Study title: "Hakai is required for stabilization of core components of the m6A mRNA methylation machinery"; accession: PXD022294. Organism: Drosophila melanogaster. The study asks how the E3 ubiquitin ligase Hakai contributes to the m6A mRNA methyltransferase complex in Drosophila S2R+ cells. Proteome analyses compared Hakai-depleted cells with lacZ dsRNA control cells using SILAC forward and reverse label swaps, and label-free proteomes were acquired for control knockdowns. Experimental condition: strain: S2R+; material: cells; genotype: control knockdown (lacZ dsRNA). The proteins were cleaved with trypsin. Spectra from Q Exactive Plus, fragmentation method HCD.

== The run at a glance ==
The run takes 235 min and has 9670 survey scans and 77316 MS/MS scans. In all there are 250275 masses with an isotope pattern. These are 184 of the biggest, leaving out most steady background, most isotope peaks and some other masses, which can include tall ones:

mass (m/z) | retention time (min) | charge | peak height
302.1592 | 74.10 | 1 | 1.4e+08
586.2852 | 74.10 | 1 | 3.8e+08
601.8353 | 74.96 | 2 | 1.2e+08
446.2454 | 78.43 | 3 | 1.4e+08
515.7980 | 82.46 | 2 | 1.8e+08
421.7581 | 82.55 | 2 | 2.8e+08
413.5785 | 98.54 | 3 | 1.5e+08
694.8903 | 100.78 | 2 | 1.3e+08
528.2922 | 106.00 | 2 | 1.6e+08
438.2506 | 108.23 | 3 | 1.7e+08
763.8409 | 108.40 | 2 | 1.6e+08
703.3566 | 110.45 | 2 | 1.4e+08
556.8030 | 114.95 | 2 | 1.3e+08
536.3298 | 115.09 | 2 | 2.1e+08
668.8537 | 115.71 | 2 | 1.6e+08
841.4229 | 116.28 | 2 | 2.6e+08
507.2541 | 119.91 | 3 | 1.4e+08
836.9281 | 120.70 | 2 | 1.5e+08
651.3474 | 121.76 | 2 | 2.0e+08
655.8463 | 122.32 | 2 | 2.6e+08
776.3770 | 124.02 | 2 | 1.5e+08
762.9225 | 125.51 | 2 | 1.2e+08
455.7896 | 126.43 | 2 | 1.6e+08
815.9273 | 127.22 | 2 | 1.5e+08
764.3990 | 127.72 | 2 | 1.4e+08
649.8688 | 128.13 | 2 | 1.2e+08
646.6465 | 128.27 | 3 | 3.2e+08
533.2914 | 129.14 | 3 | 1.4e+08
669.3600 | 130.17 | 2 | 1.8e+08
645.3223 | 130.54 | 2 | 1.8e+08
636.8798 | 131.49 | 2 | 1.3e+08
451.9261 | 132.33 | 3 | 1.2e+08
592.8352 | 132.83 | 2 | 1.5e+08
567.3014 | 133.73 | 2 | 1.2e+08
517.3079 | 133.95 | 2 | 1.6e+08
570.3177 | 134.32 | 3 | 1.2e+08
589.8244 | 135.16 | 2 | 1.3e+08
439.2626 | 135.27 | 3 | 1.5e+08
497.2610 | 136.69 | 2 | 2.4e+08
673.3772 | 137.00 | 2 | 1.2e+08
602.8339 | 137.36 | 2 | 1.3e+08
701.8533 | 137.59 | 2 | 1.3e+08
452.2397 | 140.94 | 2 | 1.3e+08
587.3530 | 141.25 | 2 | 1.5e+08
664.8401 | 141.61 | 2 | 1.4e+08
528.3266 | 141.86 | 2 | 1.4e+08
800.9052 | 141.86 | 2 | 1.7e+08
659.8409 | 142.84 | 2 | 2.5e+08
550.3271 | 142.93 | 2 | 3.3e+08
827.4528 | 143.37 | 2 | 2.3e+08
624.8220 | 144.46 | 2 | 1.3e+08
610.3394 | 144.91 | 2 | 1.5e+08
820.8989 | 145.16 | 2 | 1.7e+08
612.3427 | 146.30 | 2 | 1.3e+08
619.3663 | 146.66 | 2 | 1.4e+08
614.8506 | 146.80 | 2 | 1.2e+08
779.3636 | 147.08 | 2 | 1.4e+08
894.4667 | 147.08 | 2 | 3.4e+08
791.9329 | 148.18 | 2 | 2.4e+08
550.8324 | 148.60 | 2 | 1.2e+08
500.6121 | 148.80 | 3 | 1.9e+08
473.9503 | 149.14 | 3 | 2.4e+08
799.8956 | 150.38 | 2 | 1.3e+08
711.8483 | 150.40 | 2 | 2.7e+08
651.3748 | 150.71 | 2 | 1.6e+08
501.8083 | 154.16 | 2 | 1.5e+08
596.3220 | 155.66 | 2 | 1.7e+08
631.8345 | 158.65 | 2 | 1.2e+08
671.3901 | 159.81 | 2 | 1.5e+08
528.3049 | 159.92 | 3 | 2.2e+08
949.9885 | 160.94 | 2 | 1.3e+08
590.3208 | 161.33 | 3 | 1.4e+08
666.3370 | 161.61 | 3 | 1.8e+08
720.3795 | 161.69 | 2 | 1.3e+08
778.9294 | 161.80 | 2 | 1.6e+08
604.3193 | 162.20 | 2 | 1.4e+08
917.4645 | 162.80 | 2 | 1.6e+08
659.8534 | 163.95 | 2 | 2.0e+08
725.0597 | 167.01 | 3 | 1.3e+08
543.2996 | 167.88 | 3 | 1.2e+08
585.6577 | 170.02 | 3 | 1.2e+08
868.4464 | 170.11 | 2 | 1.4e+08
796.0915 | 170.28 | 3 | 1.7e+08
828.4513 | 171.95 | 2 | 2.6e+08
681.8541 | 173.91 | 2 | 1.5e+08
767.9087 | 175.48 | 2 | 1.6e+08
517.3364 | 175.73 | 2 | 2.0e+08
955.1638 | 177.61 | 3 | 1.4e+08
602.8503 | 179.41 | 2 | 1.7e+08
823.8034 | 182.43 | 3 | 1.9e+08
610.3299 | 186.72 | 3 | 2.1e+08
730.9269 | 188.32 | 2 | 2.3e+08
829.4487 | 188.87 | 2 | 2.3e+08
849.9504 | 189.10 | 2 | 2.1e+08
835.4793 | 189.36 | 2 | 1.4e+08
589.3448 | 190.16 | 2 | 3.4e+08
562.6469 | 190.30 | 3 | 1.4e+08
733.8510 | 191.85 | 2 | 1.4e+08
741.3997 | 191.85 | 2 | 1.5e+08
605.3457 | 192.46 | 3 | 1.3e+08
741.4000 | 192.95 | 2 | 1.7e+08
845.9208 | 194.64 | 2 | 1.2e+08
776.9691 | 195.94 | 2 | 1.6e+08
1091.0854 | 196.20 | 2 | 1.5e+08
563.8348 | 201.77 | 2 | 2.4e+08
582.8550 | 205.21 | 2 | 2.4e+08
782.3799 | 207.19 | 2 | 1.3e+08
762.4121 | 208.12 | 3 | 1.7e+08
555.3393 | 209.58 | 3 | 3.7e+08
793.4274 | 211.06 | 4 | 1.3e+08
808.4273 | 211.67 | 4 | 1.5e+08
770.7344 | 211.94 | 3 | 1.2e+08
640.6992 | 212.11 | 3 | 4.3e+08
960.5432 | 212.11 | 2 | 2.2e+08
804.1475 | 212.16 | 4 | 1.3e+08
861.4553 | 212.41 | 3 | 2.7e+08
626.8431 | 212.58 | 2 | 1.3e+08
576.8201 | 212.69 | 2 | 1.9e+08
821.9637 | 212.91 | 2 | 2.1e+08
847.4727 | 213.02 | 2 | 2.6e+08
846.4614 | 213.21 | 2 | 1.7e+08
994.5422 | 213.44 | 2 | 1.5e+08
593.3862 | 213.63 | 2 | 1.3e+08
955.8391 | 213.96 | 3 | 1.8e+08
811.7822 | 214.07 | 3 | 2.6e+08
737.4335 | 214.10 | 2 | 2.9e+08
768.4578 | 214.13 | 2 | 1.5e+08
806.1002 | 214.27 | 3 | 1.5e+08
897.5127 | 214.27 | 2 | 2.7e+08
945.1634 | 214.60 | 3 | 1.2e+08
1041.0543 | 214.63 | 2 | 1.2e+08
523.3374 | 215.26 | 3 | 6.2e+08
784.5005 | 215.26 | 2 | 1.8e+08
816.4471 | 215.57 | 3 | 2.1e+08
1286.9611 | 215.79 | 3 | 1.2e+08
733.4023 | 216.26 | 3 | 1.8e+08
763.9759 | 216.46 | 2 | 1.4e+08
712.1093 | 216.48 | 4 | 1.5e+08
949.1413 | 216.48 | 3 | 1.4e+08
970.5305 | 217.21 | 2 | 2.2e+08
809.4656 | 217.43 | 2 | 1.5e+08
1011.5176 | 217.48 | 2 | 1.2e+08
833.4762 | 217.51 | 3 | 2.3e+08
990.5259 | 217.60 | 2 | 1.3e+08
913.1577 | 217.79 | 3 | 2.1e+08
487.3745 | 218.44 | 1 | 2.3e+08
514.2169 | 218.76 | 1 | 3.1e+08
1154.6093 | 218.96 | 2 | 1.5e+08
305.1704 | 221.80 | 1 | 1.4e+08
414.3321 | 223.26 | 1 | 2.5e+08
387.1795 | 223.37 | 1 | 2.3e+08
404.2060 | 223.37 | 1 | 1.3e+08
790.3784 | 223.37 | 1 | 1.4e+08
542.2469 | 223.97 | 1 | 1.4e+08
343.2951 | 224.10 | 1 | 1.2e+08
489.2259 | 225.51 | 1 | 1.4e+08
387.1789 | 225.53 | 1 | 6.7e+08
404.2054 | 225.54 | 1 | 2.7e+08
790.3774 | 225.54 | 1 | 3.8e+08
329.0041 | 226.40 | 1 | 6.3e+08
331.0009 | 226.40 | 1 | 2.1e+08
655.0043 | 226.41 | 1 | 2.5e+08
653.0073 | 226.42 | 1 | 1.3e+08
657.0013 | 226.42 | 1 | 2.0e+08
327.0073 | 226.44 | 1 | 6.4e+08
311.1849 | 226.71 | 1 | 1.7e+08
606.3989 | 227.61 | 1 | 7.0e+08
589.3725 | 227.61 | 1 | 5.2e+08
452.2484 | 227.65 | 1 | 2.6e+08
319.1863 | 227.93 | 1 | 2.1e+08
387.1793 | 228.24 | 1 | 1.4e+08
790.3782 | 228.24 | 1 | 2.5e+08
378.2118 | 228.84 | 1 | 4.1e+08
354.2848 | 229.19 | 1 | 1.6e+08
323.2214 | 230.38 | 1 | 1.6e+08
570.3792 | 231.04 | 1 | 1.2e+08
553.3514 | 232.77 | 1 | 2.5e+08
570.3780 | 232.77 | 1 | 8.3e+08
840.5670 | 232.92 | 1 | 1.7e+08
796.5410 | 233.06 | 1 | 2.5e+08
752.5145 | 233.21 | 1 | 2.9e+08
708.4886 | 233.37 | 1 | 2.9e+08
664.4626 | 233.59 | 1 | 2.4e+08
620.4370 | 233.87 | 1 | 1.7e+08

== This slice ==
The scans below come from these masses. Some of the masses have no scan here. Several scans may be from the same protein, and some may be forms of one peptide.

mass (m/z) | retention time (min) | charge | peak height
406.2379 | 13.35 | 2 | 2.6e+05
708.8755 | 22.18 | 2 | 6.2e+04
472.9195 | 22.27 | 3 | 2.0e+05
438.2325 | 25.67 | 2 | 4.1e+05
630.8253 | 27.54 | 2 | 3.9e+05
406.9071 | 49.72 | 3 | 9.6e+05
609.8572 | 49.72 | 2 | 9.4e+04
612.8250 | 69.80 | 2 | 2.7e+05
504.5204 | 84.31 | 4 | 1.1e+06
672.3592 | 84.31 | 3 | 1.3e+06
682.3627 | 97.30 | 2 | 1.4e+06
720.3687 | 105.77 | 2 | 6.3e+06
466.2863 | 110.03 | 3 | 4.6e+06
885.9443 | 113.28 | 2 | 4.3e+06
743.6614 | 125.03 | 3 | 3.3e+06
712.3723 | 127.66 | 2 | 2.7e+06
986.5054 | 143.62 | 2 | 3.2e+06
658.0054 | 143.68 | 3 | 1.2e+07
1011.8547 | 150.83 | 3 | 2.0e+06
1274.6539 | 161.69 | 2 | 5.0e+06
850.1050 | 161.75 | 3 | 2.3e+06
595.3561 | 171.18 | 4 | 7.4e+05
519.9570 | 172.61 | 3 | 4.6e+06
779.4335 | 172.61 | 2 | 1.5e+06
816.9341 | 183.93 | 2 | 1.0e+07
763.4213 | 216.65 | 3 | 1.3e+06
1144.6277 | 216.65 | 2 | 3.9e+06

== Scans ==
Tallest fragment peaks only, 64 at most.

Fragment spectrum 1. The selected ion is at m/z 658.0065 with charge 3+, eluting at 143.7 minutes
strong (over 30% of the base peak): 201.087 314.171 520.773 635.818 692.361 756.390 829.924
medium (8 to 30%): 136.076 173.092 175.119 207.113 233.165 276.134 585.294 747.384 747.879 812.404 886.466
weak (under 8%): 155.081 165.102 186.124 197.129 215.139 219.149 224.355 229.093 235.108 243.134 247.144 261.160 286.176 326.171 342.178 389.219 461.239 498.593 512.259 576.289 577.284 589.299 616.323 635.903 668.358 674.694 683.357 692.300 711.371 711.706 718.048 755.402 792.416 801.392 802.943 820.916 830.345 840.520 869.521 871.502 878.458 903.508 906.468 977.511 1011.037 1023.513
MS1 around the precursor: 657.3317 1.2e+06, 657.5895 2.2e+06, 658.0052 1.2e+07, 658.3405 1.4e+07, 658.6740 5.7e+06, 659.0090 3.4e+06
Peak labels:
155.081 → int(PG)
173.092 → a2
175.119 → y1
197.129 → int(LT-H2O)
201.087 → b2
215.139 → int(LT)
233.165 → int(IF-CO)
243.134 → int(EI)
261.160 → int(IF)
276.134 → int(FQ)
286.176 → a3
314.171 → b3
389.219 → int(IFQ)
461.239 → b4
512.259 → y9-NH3++
520.773 → y9++
576.289 → y10-H2O++
585.294 → y10++
589.299 → b5
616.323 → y5
635.818 → y11++
683.357 → y12-H2O++
692.361 → y12++
747.384 → y13-H2O++
747.879 → y13-NH3++
755.402 → y6-NH3
756.390 → y13++
820.916 → y14-H2O++
829.924 → y14++
886.466 → y7
1023.513 → y9-NH3
Sequence: AEIFQLTEPGNRPASWR
Match probability: 0.99
Next best: none close
Source protein: Nucleoporin Ndc1 (Ndc1, Q9VCG4)

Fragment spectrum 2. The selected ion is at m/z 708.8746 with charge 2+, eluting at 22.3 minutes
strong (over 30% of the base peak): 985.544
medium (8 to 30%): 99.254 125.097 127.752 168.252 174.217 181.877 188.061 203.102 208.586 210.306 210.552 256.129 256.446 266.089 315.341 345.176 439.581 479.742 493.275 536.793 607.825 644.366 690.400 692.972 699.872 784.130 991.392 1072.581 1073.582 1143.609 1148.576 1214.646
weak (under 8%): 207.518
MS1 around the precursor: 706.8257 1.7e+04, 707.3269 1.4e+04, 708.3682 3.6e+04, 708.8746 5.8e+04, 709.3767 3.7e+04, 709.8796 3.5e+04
Peak labels:
203.102 → b2
256.129 → b3-H2O
345.176 → b4
493.275 → y9++
536.793 → y10++
607.825 → y12++
699.872 → prec-H2O++
985.544 → y9
1072.581 → y10
1073.582 → y10 iso1
1143.609 → y11
1214.646 → y12
Sequence: TTAASPSAQTTPKR
Match probability: 0.90
Next best: none close
Source protein: Ensconsin, isoform F (ens, A8JNK1)

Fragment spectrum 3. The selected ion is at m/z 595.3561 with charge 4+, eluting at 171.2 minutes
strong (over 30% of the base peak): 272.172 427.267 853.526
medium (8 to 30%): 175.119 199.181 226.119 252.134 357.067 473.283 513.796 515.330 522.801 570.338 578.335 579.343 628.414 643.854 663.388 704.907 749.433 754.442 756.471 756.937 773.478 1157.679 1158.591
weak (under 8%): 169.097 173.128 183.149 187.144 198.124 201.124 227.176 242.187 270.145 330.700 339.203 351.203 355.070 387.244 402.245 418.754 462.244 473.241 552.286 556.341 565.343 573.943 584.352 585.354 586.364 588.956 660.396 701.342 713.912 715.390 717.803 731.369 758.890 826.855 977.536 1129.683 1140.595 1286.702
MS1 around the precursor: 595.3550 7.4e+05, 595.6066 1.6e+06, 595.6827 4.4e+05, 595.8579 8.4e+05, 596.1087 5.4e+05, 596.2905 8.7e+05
Peak labels:
169.097 → int(PA)
173.128 → int(SI-CO)
175.119 → y1
198.124 → int(PQ-CO)
199.181 → int(IL-CO)
201.124 → int(SI)
226.119 → int(PQ)
227.176 → int(IL)
252.134 → int(PAT-H2O)
270.145 → int(PAT)
330.700 → b6++
339.203 → int(PQI)
387.244 → b7++
402.245 → y3
418.754 → y7-NH3++
427.267 → y7++
513.796 → b10-H2O++
515.330 → y4
522.801 → b10++
570.338 → b11-H2O++
579.343 → b11++
628.414 → y5
660.396 → b6
663.388 → b13++
704.907 → b14-H2O++
713.912 → b14++
754.442 → b15-H2O++
756.471 → y6
773.478 → b7
853.526 → y7
1129.683 → a11
1157.679 → b11
Sequence: VRPVAHIPSSIPATVPQILINR
Match probability: 0.99
Next best: none close
Source protein: NAD-dependent histone deacetylase sirtuin-1 (Sirt1, Q9VK34)

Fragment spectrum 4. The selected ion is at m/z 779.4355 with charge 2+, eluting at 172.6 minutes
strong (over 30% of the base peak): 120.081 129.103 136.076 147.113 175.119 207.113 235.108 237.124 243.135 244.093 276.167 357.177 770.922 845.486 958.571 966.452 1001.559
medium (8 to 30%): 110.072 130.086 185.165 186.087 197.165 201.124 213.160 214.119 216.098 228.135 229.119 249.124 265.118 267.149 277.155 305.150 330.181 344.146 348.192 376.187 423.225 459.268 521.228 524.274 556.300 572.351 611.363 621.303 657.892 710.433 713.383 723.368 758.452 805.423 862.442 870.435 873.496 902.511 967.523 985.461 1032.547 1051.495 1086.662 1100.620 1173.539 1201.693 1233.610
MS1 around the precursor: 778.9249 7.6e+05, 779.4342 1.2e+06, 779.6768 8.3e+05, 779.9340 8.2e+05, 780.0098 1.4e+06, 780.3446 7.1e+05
Peak labels:
175.119 → y1
216.098 → a2
244.093 → b2
357.177 → b3
459.268 → y4
572.351 → y5
657.892 → y12++
713.383 → b6
758.452 → y7
770.922 → prec-NH3++
845.486 → y8
958.571 → y9
1086.662 → y10
1201.693 → y11
Sequence: NELDKLSSVIGNIR
Match probability: 0.99
Next best: none close
Source protein: Nucleoporin Ndc1 (Ndc1, Q9VCG4)
Probable co-eluting peptide: YAAC[Nethylmaleimide]NAIGQM[Oxidation]STDFAQTFEK, charge 3, m/z 779.68; its peaks: y1 147.113, b2 235.108, y3 423.225, y4 524.274, y6 723.368, y7 870.435, y8 985.461, y10 1173.539

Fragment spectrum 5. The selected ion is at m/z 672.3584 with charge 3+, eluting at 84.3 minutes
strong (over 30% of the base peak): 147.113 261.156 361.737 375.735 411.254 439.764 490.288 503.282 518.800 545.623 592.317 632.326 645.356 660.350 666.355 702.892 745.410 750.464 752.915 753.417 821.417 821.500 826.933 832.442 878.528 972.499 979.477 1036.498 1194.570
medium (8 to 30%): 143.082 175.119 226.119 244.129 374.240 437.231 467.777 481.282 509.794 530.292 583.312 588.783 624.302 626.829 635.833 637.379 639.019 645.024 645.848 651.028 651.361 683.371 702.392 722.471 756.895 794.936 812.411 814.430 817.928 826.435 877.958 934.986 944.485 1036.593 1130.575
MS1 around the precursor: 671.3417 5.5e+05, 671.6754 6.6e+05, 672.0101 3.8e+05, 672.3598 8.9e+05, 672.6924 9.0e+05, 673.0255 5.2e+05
Peak labels:
147.113 → y1
244.129 → y2-NH3
261.156 → y2
374.240 → y3
375.735 → b7++
411.254 → b8++
439.764 → b9++
481.282 → b10-H2O++
490.288 → b10++
503.282 → y4
509.794 → b11-H2O++
518.800 → b11++
583.312 → b12-H2O++
588.783 → y11-H2O++
592.317 → b12++
624.302 → y12-H2O++
626.829 → b13-H2O++
632.326 → y5
635.833 → b13++
637.379 → b6
651.028 → prec-CH4SO+++
651.361 → prec-CH4SO+++ iso1
666.355 → prec-H2O+++
683.371 → b14-H2O++
722.471 → a7
745.410 → y6
750.464 → b7
756.895 → b15++
812.411 → b16-H2O++
814.430 → y7-H2O
821.417 → b16++
821.500 → b8
832.442 → y7
877.958 → b17++
878.528 → b9
934.986 → b18++
972.499 → y9-CH4SO
979.477 → y8
1036.498 → y9
1036.593 → b11
1130.575 → y11-CH4SO
1194.570 → y11
Sequence: KPRPASIAGTGM[Oxidation]SLEEINK
Match probability: 0.99
Next best: none close
Source protein: Ensconsin, isoform F (ens, A8JNK1)

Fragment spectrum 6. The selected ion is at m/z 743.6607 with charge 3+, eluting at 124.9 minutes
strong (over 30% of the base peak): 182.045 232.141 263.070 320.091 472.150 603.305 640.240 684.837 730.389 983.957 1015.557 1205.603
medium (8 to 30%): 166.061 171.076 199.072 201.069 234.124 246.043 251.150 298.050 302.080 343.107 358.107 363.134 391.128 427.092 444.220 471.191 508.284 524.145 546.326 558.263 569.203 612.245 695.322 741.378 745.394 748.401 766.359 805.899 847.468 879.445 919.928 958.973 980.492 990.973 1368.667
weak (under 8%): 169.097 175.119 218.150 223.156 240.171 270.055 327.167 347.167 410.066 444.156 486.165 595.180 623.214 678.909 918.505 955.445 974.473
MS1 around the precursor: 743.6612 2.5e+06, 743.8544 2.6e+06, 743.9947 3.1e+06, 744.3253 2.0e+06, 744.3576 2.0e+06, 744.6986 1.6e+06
Peak labels: none
Sequence: no peptide assigned

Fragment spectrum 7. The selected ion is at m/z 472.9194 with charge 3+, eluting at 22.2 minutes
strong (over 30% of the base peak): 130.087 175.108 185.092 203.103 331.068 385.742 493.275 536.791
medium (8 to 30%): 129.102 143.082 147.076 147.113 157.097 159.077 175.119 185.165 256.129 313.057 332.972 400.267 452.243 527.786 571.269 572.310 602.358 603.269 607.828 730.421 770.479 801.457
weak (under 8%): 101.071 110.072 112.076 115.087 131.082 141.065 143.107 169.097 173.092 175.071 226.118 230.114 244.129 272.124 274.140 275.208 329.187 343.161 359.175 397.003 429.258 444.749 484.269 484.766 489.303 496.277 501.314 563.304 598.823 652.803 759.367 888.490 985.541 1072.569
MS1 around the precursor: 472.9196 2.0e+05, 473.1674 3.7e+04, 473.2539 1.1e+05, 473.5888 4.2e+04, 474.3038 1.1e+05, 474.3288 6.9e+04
Same neutral mass as scan 2, at another charge and at about the same time. Shared peaks include that scan's b2, y9, y9++, y10, y10++ and y12++.
Peak labels:
101.071 → immonium Q
115.087 → int(AA-CO)
131.082 → int(AS-CO)
141.065 → int(AS-H2O)
143.082 → int(AA)
159.077 → int(AS)
173.092 → int(TA)
175.108 → a2
175.119 → y1
185.092 → b2-H2O
203.103 → b2
226.118 → int(TAA-H2O)
230.114 → int(QT)
244.129 → int(TAA)
256.129 → b3-H2O
272.124 → int(SPS)
274.140 → b3
343.161 → int(ASPS)
400.267 → y3
444.749 → y8++
484.269 → y9-H2O++
484.766 → y9-NH3++
493.275 → y9++
501.314 → y4
527.786 → y10-H2O++
536.791 → y10++
563.304 → y11-H2O++
572.310 → y11++
598.823 → y12-H2O++
602.358 → y5
607.828 → y12++
730.421 → y6
801.457 → y7
888.490 → y8
985.541 → y9
1072.569 → y10
Sequence: TTAASPSAQTTPKR
Match probability: 0.99
Next best: none close
Source protein: Ensconsin, isoform F (ens, A8JNK1)

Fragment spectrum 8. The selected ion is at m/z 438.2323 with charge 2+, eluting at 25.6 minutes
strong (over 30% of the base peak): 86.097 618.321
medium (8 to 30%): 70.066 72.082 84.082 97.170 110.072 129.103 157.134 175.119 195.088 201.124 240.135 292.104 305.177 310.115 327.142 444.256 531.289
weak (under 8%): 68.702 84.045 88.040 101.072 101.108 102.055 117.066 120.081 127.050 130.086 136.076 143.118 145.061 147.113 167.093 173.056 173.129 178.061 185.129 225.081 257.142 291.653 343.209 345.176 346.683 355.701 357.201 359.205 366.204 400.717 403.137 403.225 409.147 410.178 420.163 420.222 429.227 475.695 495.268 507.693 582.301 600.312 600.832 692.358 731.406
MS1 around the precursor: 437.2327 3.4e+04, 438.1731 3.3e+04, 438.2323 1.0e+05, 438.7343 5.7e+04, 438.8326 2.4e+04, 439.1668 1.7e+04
Peak labels:
70.066 → immonium P
86.097 → immonium L/I
117.066 → a2
127.050 → b2-H2O
145.061 → b2
173.129 → int(SL-CO)
175.119 → y1
201.124 → int(SL)
240.135 → b3-H2O
257.142 → y5-H2O++
343.209 → y3
345.176 → b4
357.201 → y7-H2O++
366.204 → y7++
400.717 → y8-H2O++
429.227 → prec-H2O++
444.256 → y4
531.289 → y5
600.312 → y6-H2O
618.321 → y6
731.406 → y7
Sequence: GSLSSTPAR
Match probability: 0.99
Next best: none close
Source protein: Ensconsin, isoform F (ens, A8JNK1)

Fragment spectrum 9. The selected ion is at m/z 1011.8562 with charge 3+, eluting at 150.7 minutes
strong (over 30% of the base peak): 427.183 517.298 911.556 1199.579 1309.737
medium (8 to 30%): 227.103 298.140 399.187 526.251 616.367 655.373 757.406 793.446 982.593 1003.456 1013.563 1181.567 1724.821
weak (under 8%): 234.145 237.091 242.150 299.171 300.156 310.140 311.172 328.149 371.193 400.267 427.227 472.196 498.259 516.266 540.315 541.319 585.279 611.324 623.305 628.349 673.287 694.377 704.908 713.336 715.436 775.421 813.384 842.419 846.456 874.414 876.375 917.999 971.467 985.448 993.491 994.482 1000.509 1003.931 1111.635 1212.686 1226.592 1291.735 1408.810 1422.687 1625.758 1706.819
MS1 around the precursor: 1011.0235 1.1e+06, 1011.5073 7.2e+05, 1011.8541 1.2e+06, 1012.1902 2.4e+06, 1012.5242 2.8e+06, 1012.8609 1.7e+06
Peak labels:
227.103 → int(EP)
234.145 → y2
298.140 → int(PEA)
300.156 → int(AEV)
310.140 → int(PTE-H2O)
328.149 → int(PTE)
371.193 → b7-H2O++
399.187 → int(PTEA)
427.183 → int(PEAE)
517.298 → y5
526.251 → int(PEAEV)
616.367 → y6
623.305 → int(PVPEAE)
655.373 → y13++
704.908 → y14++
713.336 → b13++
715.436 → y7
813.384 → b15++
874.414 → b8
911.556 → y9
917.999 → y18++
982.593 → y10
985.448 → b9-H2O
1003.456 → b9
1111.635 → y11
1181.567 → b11-H2O
1199.579 → b11
1212.686 → y12
1291.735 → y13-H2O
1309.737 → y13
1408.810 → y14
1625.758 → b15
1706.819 → b16-H2O
1724.821 → b16
Sequence: EVEKTTADEPVPEAEVPTEAPVVVPSVSK
Match probability: 0.99
Next best: none close
Source protein: Ensconsin, isoform F (ens, A8JNK1)

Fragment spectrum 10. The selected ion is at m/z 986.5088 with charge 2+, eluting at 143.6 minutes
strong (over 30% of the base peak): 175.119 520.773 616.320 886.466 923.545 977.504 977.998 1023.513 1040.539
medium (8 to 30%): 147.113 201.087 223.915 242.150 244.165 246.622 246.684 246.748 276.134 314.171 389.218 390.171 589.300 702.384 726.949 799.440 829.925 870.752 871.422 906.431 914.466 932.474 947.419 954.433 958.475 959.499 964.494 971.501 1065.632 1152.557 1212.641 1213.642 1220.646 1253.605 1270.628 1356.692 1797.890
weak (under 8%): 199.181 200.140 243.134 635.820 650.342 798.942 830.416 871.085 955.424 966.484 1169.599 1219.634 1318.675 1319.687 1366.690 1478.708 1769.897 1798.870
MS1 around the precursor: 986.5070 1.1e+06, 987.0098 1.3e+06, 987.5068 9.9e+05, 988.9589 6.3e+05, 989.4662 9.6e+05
Same neutral mass as scan 1, in a different charge state and at about the same time. The peaks in common include scan 1's b3, b5, y1, y5, y7, y9++, y11++ and y14++.
Peak labels:
175.119 → y1
201.087 → b2
242.150 → int(QL)
243.134 → int(EI)
276.134 → int(FQ)
314.171 → b3
389.218 → int(IFQ)
520.773 → y9++
589.300 → b5
616.320 → y5
635.820 → y11++
702.384 → b6
829.925 → y14++
886.466 → y7
914.466 → b8-H2O
932.474 → b8
977.504 → prec-H2O++
977.998 → prec-NH3++
1023.513 → y9-NH3
1040.539 → y9
1152.557 → y10-NH3
1253.605 → y11-NH3
1270.628 → y11
1356.692 → b12
1366.690 → y12-NH3
1769.897 → a16
1797.890 → b16
Sequence: AEIFQLTEPGNRPASWR
Match probability: 0.99
Next best: none close
Source protein: Nucleoporin Ndc1 (Ndc1, Q9VCG4)

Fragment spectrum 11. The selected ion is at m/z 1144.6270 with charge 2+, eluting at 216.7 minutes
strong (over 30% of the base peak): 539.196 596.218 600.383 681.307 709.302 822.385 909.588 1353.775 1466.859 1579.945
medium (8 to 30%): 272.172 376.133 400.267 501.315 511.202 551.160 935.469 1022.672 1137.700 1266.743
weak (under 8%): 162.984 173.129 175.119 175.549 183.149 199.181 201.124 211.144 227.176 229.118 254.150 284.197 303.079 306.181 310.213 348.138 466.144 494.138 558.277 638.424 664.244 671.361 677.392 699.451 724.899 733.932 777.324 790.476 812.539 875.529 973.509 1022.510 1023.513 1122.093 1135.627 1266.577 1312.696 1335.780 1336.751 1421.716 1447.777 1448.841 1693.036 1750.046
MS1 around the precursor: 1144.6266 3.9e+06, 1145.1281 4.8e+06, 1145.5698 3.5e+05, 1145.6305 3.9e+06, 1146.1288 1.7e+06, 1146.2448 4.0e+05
Peak labels:
173.129 → int(LS-CO)
175.119 → y1
183.149 → int(LP-CO)
199.181 → int(IL-CO)
201.124 → int(LS)
211.144 → int(LP)
227.176 → int(IL)
229.118 → int(DL)
272.172 → y2
284.197 → int(GIL)
310.213 → int(PLV)
348.138 → a2
376.133 → b2
400.267 → y3
501.315 → y4
511.202 → a3
539.196 → b3
596.218 → b4
600.383 → y5
638.424 → int(PLVVTK)
677.392 → y12++
681.307 → a5
699.451 → y6
709.302 → b5
733.932 → y13++
790.476 → y14++
812.539 → y7
822.385 → b6
875.529 → y16++
909.588 → y8
935.469 → b7
1022.510 → b8
1022.672 → y9
1023.513 → b8 iso1
1135.627 → prec-H2O++
1137.700 → y10
1266.577 → b10
1266.743 → y11
1336.751 → y12-NH3
1353.775 → y12
1448.841 → y13-H2O
1466.859 → y13
1579.945 → y14
1693.036 → y15
1750.046 → y16
Sequence: C[Nethylmaleimide]FYGILLSEDLPLVVTKPR
Match probability: 0.99
Next best: none close
Source protein: Nucleoporin Ndc1 (Ndc1, Q9VCG4)

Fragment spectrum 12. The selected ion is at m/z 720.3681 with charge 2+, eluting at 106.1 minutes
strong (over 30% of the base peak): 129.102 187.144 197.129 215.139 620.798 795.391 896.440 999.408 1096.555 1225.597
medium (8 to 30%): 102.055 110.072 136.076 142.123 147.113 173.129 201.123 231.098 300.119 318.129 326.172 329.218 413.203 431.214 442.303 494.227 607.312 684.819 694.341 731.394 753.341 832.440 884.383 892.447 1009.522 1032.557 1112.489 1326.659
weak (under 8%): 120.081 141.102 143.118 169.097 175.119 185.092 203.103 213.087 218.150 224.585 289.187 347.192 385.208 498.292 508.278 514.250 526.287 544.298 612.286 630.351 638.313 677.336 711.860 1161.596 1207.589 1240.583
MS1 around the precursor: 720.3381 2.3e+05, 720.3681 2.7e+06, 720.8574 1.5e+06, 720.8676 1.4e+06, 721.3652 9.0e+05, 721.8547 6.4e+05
Peak labels:
102.055 → immonium E
129.102 → y1-H2O
147.113 → y1
185.092 → int(TT-H2O)
187.144 → a2
197.129 → b2-H2O
203.103 → int(TT)
213.087 → int(TE-H2O)
215.139 → b2
231.098 → int(TE)
300.119 → int(TES-H2O)
318.129 → int(TES)
326.172 → b3-H2O
347.192 → y3
413.203 → b4-H2O
431.214 → b4
494.227 → y4
526.287 → b5-H2O
544.298 → b5
607.312 → y5
694.341 → y6
711.860 → prec-NH3++
731.394 → y7-CH4SO
795.391 → y7
832.440 → y8-CH4SO
896.440 → y8
1009.522 → y9
1032.557 → y10-CH4SO
1096.555 → y10
1161.596 → y11-CH4SO
1207.589 → y11-H2O
1225.597 → y11
Sequence: ITESLTTSLM[Oxidation]AEK
Match probability: 0.98
Next best: none close
Source protein: Nucleoporin Ndc1 (Ndc1, Q9VCG4)
Probable co-eluting peptide: SLKIDMDGYEAAK, charge 2, m/z 720.86; its peaks: b2 201.123, y2 218.150, y3 289.187, b3 329.218, b4 442.303, y6 638.313, y7 753.341, y8 884.383, y9 999.408, y10 1112.489, y11 1240.583

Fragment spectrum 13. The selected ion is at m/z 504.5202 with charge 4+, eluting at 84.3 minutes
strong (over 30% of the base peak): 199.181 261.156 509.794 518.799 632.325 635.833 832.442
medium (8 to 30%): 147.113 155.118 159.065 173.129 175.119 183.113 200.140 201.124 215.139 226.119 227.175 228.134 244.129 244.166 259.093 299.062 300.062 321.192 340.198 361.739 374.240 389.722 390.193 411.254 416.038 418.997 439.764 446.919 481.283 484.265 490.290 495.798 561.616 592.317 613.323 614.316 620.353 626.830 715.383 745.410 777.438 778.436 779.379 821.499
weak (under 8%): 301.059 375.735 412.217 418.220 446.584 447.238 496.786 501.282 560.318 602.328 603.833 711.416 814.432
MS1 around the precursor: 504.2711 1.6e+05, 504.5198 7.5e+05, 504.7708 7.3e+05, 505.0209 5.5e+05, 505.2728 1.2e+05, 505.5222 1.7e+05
Same neutral mass as scan 5, in a different charge state and at about the same time. The peaks in common include that scan's b12++, b13++, y1, y2, y3, y5, y6 and y7.
Peak labels:
147.113 → y1
173.129 → int(SI-CO)
183.113 → int(SI-H2O)
200.140 → int(IN-CO)
201.124 → int(SI)
228.134 → int(IN)
244.129 → y2-NH3
259.093 → int(EE)
261.156 → y2
374.240 → y3
375.735 → b7++
411.254 → b8++
439.764 → b9++
481.283 → b10-H2O++
490.290 → b10++
509.794 → b11-H2O++
518.799 → b11++
592.317 → b12++
614.316 → y5-H2O
620.353 → b6-NH3
626.830 → b13-H2O++
632.325 → y5
635.833 → b13++
745.410 → y6
814.432 → y7-H2O
821.499 → b8
832.442 → y7
Sequence: KPRPASIAGTGM[Oxidation]SLEEINK
Match probability: 0.99
Next best: none close
Source protein: Ensconsin, isoform F (ens, A8JNK1)

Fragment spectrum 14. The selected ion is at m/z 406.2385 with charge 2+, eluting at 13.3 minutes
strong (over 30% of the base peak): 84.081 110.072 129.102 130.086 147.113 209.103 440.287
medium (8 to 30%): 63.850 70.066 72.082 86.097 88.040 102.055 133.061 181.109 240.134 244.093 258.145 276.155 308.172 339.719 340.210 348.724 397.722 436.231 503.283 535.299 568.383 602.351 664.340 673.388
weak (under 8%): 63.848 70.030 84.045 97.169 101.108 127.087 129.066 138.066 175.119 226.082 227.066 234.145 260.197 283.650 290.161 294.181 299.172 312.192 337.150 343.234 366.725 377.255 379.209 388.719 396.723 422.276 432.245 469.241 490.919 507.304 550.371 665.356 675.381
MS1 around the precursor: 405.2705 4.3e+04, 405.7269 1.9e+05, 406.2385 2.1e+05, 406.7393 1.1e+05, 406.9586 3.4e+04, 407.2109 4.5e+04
Peak labels:
70.066 → immonium P
72.082 → immonium V
84.045 → immonium Q-NH3
84.081 → immonium K-NH3
88.040 → a1
101.108 → immonium K
129.102 → y1-H2O
130.086 → y1-NH3
147.113 → y1
226.082 → b2-H2O
227.066 → b2-NH3
244.093 → b2
283.650 → b5++
294.181 → int(PPV)
340.210 → y6-NH3++
343.234 → y3
348.724 → y6++
397.722 → prec-NH3++
422.276 → y4-H2O
440.287 → y4
469.241 → b4
568.383 → y5
665.356 → b6
Sequence: DQKPPVK
Match probability: 0.99
Next best: none close
Source protein: Ensconsin, isoform F (ens, A8JNK1)
Probable co-eluting peptide: HAVAGVEK, charge 2, m/z 405.73; its peaks: b2 209.103, y2 276.155, b3 308.172, b4 379.209, y4 432.245, b5 436.231, y5 503.283, b6 535.299, y6 602.351, b7 664.340, y7 673.388

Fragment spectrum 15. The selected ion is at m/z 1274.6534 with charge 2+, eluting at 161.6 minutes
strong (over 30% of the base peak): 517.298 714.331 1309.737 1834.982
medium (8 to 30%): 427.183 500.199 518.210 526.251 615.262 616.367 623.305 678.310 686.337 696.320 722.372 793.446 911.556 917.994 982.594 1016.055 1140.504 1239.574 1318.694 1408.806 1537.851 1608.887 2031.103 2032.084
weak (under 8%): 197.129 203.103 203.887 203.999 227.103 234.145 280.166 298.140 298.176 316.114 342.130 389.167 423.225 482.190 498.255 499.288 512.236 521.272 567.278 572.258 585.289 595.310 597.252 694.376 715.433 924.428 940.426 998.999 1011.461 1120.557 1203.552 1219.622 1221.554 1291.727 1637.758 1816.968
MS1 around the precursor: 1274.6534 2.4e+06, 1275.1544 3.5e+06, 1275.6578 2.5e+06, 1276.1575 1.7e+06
Against scan 9, the neutral mass is about 485.25 Da lighter. Shared peaks include that scan's y5, y6, y7, y9, y10, y13, y14 and y18++. Shifted by that mass: scan 9's b8 to 389.167 (b4 here), b9 to 518.210 (b5 here), b11 to 714.331 (b7 here), b15 to 1140.504 (b11 here), b16 to 1239.574 (b12 here).
Peak labels:
197.129 → int(PV)
203.103 → b2
227.103 → int(EP)
234.145 → y2
280.166 → int(VPT-H2O)
298.140 → int(PEA)
298.176 → int(VPT)
316.114 → int(ADE)
342.130 → int(DEP)
389.167 → b4
423.225 → int(EPVP)
427.183 → int(PEAE)
499.288 → y5-H2O
500.199 → b5-H2O
517.298 → y5
518.210 → b5
526.251 → int(PEAEV)
595.310 → int(PTEAPV)
597.252 → b6-H2O
615.262 → b6
616.367 → y6
623.305 → int(PVPEAE)
686.337 → a7
696.320 → b7-H2O
714.331 → b7
715.433 → y7
911.556 → y9
917.994 → y18++
940.426 → b9
982.594 → y10
1011.461 → b10
1016.055 → y20++
1140.504 → b11
1221.554 → b12-H2O
1239.574 → b12
1291.727 → y13-H2O
1309.737 → y13
1408.806 → y14
1537.851 → y15
1608.887 → y16
1637.758 → b16
1816.968 → y18-H2O
1834.982 → y18
2031.103 → y20
Sequence: TTADEPVPEAEVPTEAPVVVPSVSK
Match probability: 0.99
Next best: none close
Source protein: Ensconsin, isoform F (ens, A8JNK1)

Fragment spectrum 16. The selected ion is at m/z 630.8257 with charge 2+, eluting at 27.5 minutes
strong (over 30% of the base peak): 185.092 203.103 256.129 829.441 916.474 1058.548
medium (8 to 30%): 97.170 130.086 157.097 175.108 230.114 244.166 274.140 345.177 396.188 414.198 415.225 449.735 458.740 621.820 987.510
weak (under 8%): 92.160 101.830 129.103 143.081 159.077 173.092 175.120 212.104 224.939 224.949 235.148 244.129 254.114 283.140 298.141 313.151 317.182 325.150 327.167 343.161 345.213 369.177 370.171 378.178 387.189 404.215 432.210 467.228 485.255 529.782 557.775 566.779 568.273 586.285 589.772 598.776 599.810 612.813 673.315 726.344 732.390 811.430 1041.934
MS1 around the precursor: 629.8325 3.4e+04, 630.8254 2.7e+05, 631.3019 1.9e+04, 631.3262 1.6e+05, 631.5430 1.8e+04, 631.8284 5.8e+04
Relative to scan 2, this peptide measures about 156.10 Da lighter. The peaks in common include scan 2's b2 and b4. Moved by the same mass, divided by the ion's charge: scan 2's y9 to 829.441 (y8 here), y9++ to 415.225 (y8++ here), y10 to 916.474 (y9 here), y10++ to 458.740 (y9++ here), y11 to 987.510 (y10 here).
Peak labels:
129.103 → y1-H2O
130.086 → y1-NH3
143.081 → int(AA)
159.077 → int(AS)
173.092 → int(TA)
175.108 → a2
185.092 → b2-H2O
203.103 → b2
212.104 → int(QT-H2O)
230.114 → int(QT)
244.129 → int(TAA)
244.166 → y2
256.129 → b3-H2O
274.140 → b3
317.182 → a4
327.167 → b4-H2O
343.161 → int(ASPS)
345.177 → b4
345.213 → y3
404.215 → a5
414.198 → b5-H2O
415.225 → y8++
432.210 → b5
449.735 → y9-H2O++
458.740 → y9++
485.255 → y10-H2O++
529.782 → y11++
586.285 → int(PSAQTT)
621.820 → prec-H2O++
732.390 → y7
811.430 → y8-H2O
829.441 → y8
916.474 → y9
987.510 → y10
1058.548 → y11
Sequence: TTAASPSAQTTPK
Match probability: 0.99
Next best: none close
Source protein: Ensconsin, isoform F (ens, A8JNK1)

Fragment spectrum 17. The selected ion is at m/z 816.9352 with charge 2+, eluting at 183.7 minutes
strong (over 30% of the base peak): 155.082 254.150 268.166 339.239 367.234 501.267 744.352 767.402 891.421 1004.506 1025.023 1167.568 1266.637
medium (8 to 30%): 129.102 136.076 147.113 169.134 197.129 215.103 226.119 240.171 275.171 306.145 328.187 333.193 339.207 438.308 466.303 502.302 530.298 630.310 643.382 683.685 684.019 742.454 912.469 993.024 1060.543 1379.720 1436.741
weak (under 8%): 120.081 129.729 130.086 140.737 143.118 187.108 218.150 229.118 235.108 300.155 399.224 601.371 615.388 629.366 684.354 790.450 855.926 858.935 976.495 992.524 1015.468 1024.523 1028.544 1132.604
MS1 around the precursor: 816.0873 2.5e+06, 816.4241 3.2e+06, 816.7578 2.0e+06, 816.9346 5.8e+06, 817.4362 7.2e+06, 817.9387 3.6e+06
Peak labels:
120.081 → immonium F
129.102 → y1-H2O
130.086 → y1-NH3
136.076 → immonium Y
147.113 → y1
155.082 → int(PG)
169.134 → a2
197.129 → b2
218.150 → y2
254.150 → b3
268.166 → int(PGI)
275.171 → y3
339.239 → a4
367.234 → b4
438.308 → a5
466.303 → b5
501.267 → y5
530.298 → int(PGIVY)
601.371 → a6
629.366 → b6
630.310 → y6
643.382 → int(PGIVYL)
742.454 → b7
744.352 → y7
767.402 → y14++
891.421 → y8
1004.506 → y9
1132.604 → b10
1167.568 → y10
1266.637 → y11
1379.720 → y12
1436.741 → y13
Sequence: VPGIVYLFNEPEGAK
Match probability: 0.99
Next best: none close
Source protein: Nucleoporin Ndc1 (Ndc1, Q9VCG4)

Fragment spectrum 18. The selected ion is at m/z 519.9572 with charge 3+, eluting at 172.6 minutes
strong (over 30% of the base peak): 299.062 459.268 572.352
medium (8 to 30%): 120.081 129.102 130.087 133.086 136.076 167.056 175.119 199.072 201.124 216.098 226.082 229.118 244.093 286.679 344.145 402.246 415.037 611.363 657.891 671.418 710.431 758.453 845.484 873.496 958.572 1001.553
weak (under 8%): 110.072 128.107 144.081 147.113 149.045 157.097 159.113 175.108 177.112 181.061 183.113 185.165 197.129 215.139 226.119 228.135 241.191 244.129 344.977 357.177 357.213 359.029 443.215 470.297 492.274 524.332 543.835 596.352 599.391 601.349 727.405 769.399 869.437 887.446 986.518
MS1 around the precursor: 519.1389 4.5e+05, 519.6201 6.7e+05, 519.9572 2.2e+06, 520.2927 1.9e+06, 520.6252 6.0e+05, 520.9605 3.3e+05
Same neutral mass as scan 4, at another charge and at about the same time. Recurring here: that scan's b3, y1, y4, y5, y7, y8, y9 and y12++.
Peak labels:
175.119 → y1
183.113 → int(LS-H2O)
201.124 → int(LS)
216.098 → a2
226.082 → b2-H2O
228.135 → int(NI)
229.118 → int(LD)
244.093 → b2
244.129 → int(DK)
286.679 → y5++
357.177 → b3
357.213 → int(LDK)
402.246 → y3
459.268 → y4
470.297 → int(LDKL)
543.835 → y10++
572.352 → y5
601.349 → y11++
657.891 → y12++
671.418 → y6
758.453 → y7
845.484 → y8
869.437 → b8-H2O
887.446 → b8
958.572 → y9
986.518 → b9
Sequence: NELDKLSSVIGNIR
Match probability: 0.99
Next best: none close
Source protein: Nucleoporin Ndc1 (Ndc1, Q9VCG4)

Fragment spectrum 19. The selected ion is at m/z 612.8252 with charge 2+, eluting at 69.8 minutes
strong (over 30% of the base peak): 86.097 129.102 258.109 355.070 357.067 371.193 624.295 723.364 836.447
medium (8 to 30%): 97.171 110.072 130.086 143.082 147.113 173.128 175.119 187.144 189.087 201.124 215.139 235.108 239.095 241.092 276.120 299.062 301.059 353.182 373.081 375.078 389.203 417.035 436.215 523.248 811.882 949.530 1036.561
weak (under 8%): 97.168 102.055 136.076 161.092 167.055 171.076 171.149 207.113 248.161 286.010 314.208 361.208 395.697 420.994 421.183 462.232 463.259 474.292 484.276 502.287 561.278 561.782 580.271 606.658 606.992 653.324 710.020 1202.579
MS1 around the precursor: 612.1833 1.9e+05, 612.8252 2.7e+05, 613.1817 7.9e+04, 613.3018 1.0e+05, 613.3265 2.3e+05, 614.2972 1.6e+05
Peak labels:
86.097 → immonium L/I
161.092 → a2
171.076 → b2-H2O
173.128 → int(SL-CO)
175.119 → y1
189.087 → b2
201.124 → int(SL)
258.109 → b3-H2O
276.120 → b3
314.208 → int(SLI)
353.182 → y7-H2O++
361.208 → a4
371.193 → b4-H2O
389.203 → b4
436.215 → y4
474.292 → a5
484.276 → b5-H2O
502.287 → b5
523.248 → y5
624.295 → y6
723.364 → y7
836.447 → y8
949.530 → y9
1036.561 → y10
Sequence: STSLIVTSSSSR
Match probability: 0.99
Next best: none close
Source protein: Ensconsin, isoform F (ens, A8JNK1)

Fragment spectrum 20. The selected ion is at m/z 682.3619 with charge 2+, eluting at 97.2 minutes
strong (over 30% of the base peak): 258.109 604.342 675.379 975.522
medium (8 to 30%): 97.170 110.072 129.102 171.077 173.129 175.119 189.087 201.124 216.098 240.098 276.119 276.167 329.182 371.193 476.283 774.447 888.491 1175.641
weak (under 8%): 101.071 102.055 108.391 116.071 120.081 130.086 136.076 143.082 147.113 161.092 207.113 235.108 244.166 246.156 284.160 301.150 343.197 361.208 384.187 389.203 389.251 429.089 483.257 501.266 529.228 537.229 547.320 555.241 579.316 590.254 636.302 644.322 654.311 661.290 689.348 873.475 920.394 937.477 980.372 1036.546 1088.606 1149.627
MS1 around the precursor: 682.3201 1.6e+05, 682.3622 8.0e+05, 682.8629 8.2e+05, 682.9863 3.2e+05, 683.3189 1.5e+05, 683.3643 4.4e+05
Peak labels:
161.092 → a2
171.077 → b2-H2O
173.129 → int(SI-CO)
175.119 → y1
189.087 → b2
201.124 → int(SI)
216.098 → int(GAS)
258.109 → b3-H2O
276.119 → b3
276.167 → y2
301.150 → int(SNV)
329.182 → int(GASL)
361.208 → a4
371.193 → b4-H2O
389.203 → b4
389.251 → y3
476.283 → y4
547.320 → y5
579.316 → y12-H2O++
604.342 → y6
675.379 → y7
689.348 → b7
774.447 → y8
888.491 → y9
975.522 → y10
1088.606 → y11
1175.641 → y12
Sequence: STSISNVAGASLTR
Match probability: 0.99
Next best: none close
Source protein: Ensconsin, isoform F (ens, A8JNK1)

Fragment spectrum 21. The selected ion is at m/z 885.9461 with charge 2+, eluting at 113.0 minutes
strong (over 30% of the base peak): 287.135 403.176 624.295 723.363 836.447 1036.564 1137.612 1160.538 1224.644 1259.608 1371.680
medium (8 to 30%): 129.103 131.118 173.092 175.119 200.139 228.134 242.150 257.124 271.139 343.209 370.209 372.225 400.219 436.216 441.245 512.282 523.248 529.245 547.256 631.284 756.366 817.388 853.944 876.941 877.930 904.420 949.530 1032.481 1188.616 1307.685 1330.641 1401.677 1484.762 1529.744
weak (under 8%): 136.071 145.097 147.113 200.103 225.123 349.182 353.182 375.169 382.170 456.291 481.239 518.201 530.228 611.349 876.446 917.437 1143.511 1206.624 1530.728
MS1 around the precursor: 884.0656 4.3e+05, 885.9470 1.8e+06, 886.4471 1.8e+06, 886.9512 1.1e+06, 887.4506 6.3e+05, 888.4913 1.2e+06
Relative to scan 19, the neutral mass is about 546.24 Da heavier. Shared peaks include scan 19's y1, y4, y5, y6, y7, y8, y9 and y10.
Peak labels:
145.097 → a2
173.092 → b2
175.119 → y1
200.139 → int(NL-CO)
228.134 → int(NL)
287.135 → b3
349.182 → y3
372.225 → a4
375.169 → int(NLM[Oxidation])
400.219 → b4
436.216 → y4
523.248 → y5
529.245 → b5-H2O
530.228 → b5-NH3
547.256 → b5
624.295 → y6
723.363 → y7
836.447 → y8
853.944 → prec-CH4SO++
876.941 → prec-H2O++
917.437 → b9-H2O
949.530 → y9
1036.564 → y10
1137.612 → y11
1206.624 → y12-H2O
1224.644 → y12
1307.685 → y13-CH4SO
1371.680 → y13
1484.762 → y14
Sequence: TANLM[Oxidation]STSLIVTSSSSR
Match probability: 0.99
Next best: none close
Source protein: Ensconsin, isoform F (ens, A8JNK1)

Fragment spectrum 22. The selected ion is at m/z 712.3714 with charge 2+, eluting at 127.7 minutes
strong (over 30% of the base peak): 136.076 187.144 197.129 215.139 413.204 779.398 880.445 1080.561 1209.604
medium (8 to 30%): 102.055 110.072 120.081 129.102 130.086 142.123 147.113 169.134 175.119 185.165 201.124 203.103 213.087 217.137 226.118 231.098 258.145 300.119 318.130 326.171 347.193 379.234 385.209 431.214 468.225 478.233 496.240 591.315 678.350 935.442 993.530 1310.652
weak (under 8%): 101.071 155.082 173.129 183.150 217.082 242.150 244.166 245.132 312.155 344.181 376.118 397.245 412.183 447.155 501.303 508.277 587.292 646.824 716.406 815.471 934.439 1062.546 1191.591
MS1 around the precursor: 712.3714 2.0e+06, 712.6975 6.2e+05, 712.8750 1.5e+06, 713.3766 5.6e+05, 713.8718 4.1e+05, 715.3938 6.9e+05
Against scan 12, this peptide measures about 15.99 Da lighter. The peaks in common include scan 12's b2, b4, y1 and y3. Shifted by that mass: scan 12's y4 to 478.233, y5 to 591.315, y6 to 678.350, y7 to 779.398, y8 to 880.445.
Peak labels:
102.055 → immonium E
129.102 → y1-H2O
130.086 → y1-NH3
147.113 → y1
173.129 → int(SL-CO)
187.144 → a2
197.129 → b2-H2O
201.124 → int(SL)
203.103 → int(TT)
213.087 → int(TE-H2O)
215.139 → b2
217.082 → int(ES)
217.137 → int(LM-CO)
231.098 → int(TE)
245.132 → int(LM)
258.145 → y2-H2O
300.119 → int(TES-H2O)
318.130 → int(TES)
326.171 → b3-H2O
344.181 → b3
347.193 → y3
413.204 → b4-H2O
431.214 → b4
478.233 → y4
591.315 → y5
646.824 → y12-H2O++
678.350 → y6
779.398 → y7
880.445 → y8
993.530 → y9
1062.546 → y10-H2O
1080.561 → y10
1191.591 → y11-H2O
1209.604 → y11
1310.652 → y12
Sequence: ITESLTTSLMAEK
Match probability: 0.99
Next best: none close
Source protein: Nucleoporin Ndc1 (Ndc1, Q9VCG4)

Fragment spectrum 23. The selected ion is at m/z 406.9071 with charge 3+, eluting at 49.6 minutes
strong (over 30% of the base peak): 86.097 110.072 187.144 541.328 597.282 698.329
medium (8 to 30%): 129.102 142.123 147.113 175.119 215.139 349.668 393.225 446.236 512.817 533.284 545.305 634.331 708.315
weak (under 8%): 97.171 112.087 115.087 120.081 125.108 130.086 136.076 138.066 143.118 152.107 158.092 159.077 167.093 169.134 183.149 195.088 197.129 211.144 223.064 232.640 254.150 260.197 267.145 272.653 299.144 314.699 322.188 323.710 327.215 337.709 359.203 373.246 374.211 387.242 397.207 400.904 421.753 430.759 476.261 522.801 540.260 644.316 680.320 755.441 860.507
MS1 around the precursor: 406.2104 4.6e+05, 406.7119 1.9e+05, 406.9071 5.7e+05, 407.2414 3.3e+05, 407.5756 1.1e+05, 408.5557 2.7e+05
Peak labels:
86.097 → immonium L/I
110.072 → immonium H
112.087 → immonium R-NH3
158.092 → y1-NH3
167.093 → a2
175.119 → y1
183.149 → int(PI-CO)
195.088 → b2
211.144 → int(PI)
232.640 → b4++
272.653 → b5-NH3++
327.215 → int(GIR)
337.709 → b6++
359.203 → y3
387.242 → b7++
400.904 → prec-H2O+++
421.753 → b8-H2O++
430.759 → b8++
446.236 → y4
512.817 → y9++
522.801 → b10++
541.328 → y10++
545.305 → y5
755.441 → y7
860.507 → b8
Sequence: HGIRPIVSPSR
Match probability: 0.99
Next best: none close
Source protein: Nucleoporin Ndc1 (Ndc1, Q9VCG4)

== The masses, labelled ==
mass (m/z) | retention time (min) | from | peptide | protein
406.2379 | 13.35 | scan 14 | DQKPPVK | ens
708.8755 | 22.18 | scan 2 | TTAASPSAQTTPKR | ens
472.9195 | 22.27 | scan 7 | TTAASPSAQTTPKR | ens
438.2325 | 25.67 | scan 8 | GSLSSTPAR | ens
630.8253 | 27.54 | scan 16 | TTAASPSAQTTPK | ens
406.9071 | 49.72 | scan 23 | HGIRPIVSPSR | Ndc1
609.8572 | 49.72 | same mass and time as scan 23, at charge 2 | HGIRPIVSPSR | Ndc1
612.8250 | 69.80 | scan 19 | STSLIVTSSSSR | ens
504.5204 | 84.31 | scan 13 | KPRPASIAGTGM[Oxidation]SLEEINK | ens
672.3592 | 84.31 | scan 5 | KPRPASIAGTGM[Oxidation]SLEEINK | ens
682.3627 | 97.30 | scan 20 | STSISNVAGASLTR | ens
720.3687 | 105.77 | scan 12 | ITESLTTSLM[Oxidation]AEK | Ndc1
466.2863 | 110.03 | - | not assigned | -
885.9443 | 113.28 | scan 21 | TANLM[Oxidation]STSLIVTSSSSR | ens
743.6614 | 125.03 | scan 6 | not assigned | -
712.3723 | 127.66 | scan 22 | ITESLTTSLMAEK | Ndc1
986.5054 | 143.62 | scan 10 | AEIFQLTEPGNRPASWR | Ndc1
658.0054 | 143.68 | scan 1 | AEIFQLTEPGNRPASWR | Ndc1
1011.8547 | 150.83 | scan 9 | EVEKTTADEPVPEAEVPTEAPVVVPSVSK | ens
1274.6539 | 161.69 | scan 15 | TTADEPVPEAEVPTEAPVVVPSVSK | ens
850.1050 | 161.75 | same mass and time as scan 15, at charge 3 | TTADEPVPEAEVPTEAPVVVPSVSK | ens
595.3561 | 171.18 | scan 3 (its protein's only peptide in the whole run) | VRPVAHIPSSIPATVPQILINR | Sirt1 (rests on one peptide)
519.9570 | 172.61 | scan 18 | NELDKLSSVIGNIR | Ndc1
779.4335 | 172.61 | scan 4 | NELDKLSSVIGNIR | Ndc1
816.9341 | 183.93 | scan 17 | VPGIVYLFNEPEGAK | Ndc1
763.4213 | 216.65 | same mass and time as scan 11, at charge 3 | C[Nethylmaleimide]FYGILLSEDLPLVVTKPR | Ndc1
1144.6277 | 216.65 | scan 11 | C[Nethylmaleimide]FYGILLSEDLPLVVTKPR | Ndc1

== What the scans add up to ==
- Scans 1, 4, 10, 11, 12, 17, 18, 22 and 23: 6 peptides of Nucleoporin Ndc1 (Ndc1, Q9VCG4). These scans cover residues 269-287, 331-347, 385-397, 407-417, 453-467 and 517-530 of its 578 residues.
- Scans 2, 5, 7, 8, 9, 13, 14, 15, 16, 19, 20 and 21: 10 peptides of Ensconsin, isoform F (ens, A8JNK1). These scans cover residues 204-217, 363-371, 639-657, 661-698 and 787-815 of its 1241 residues.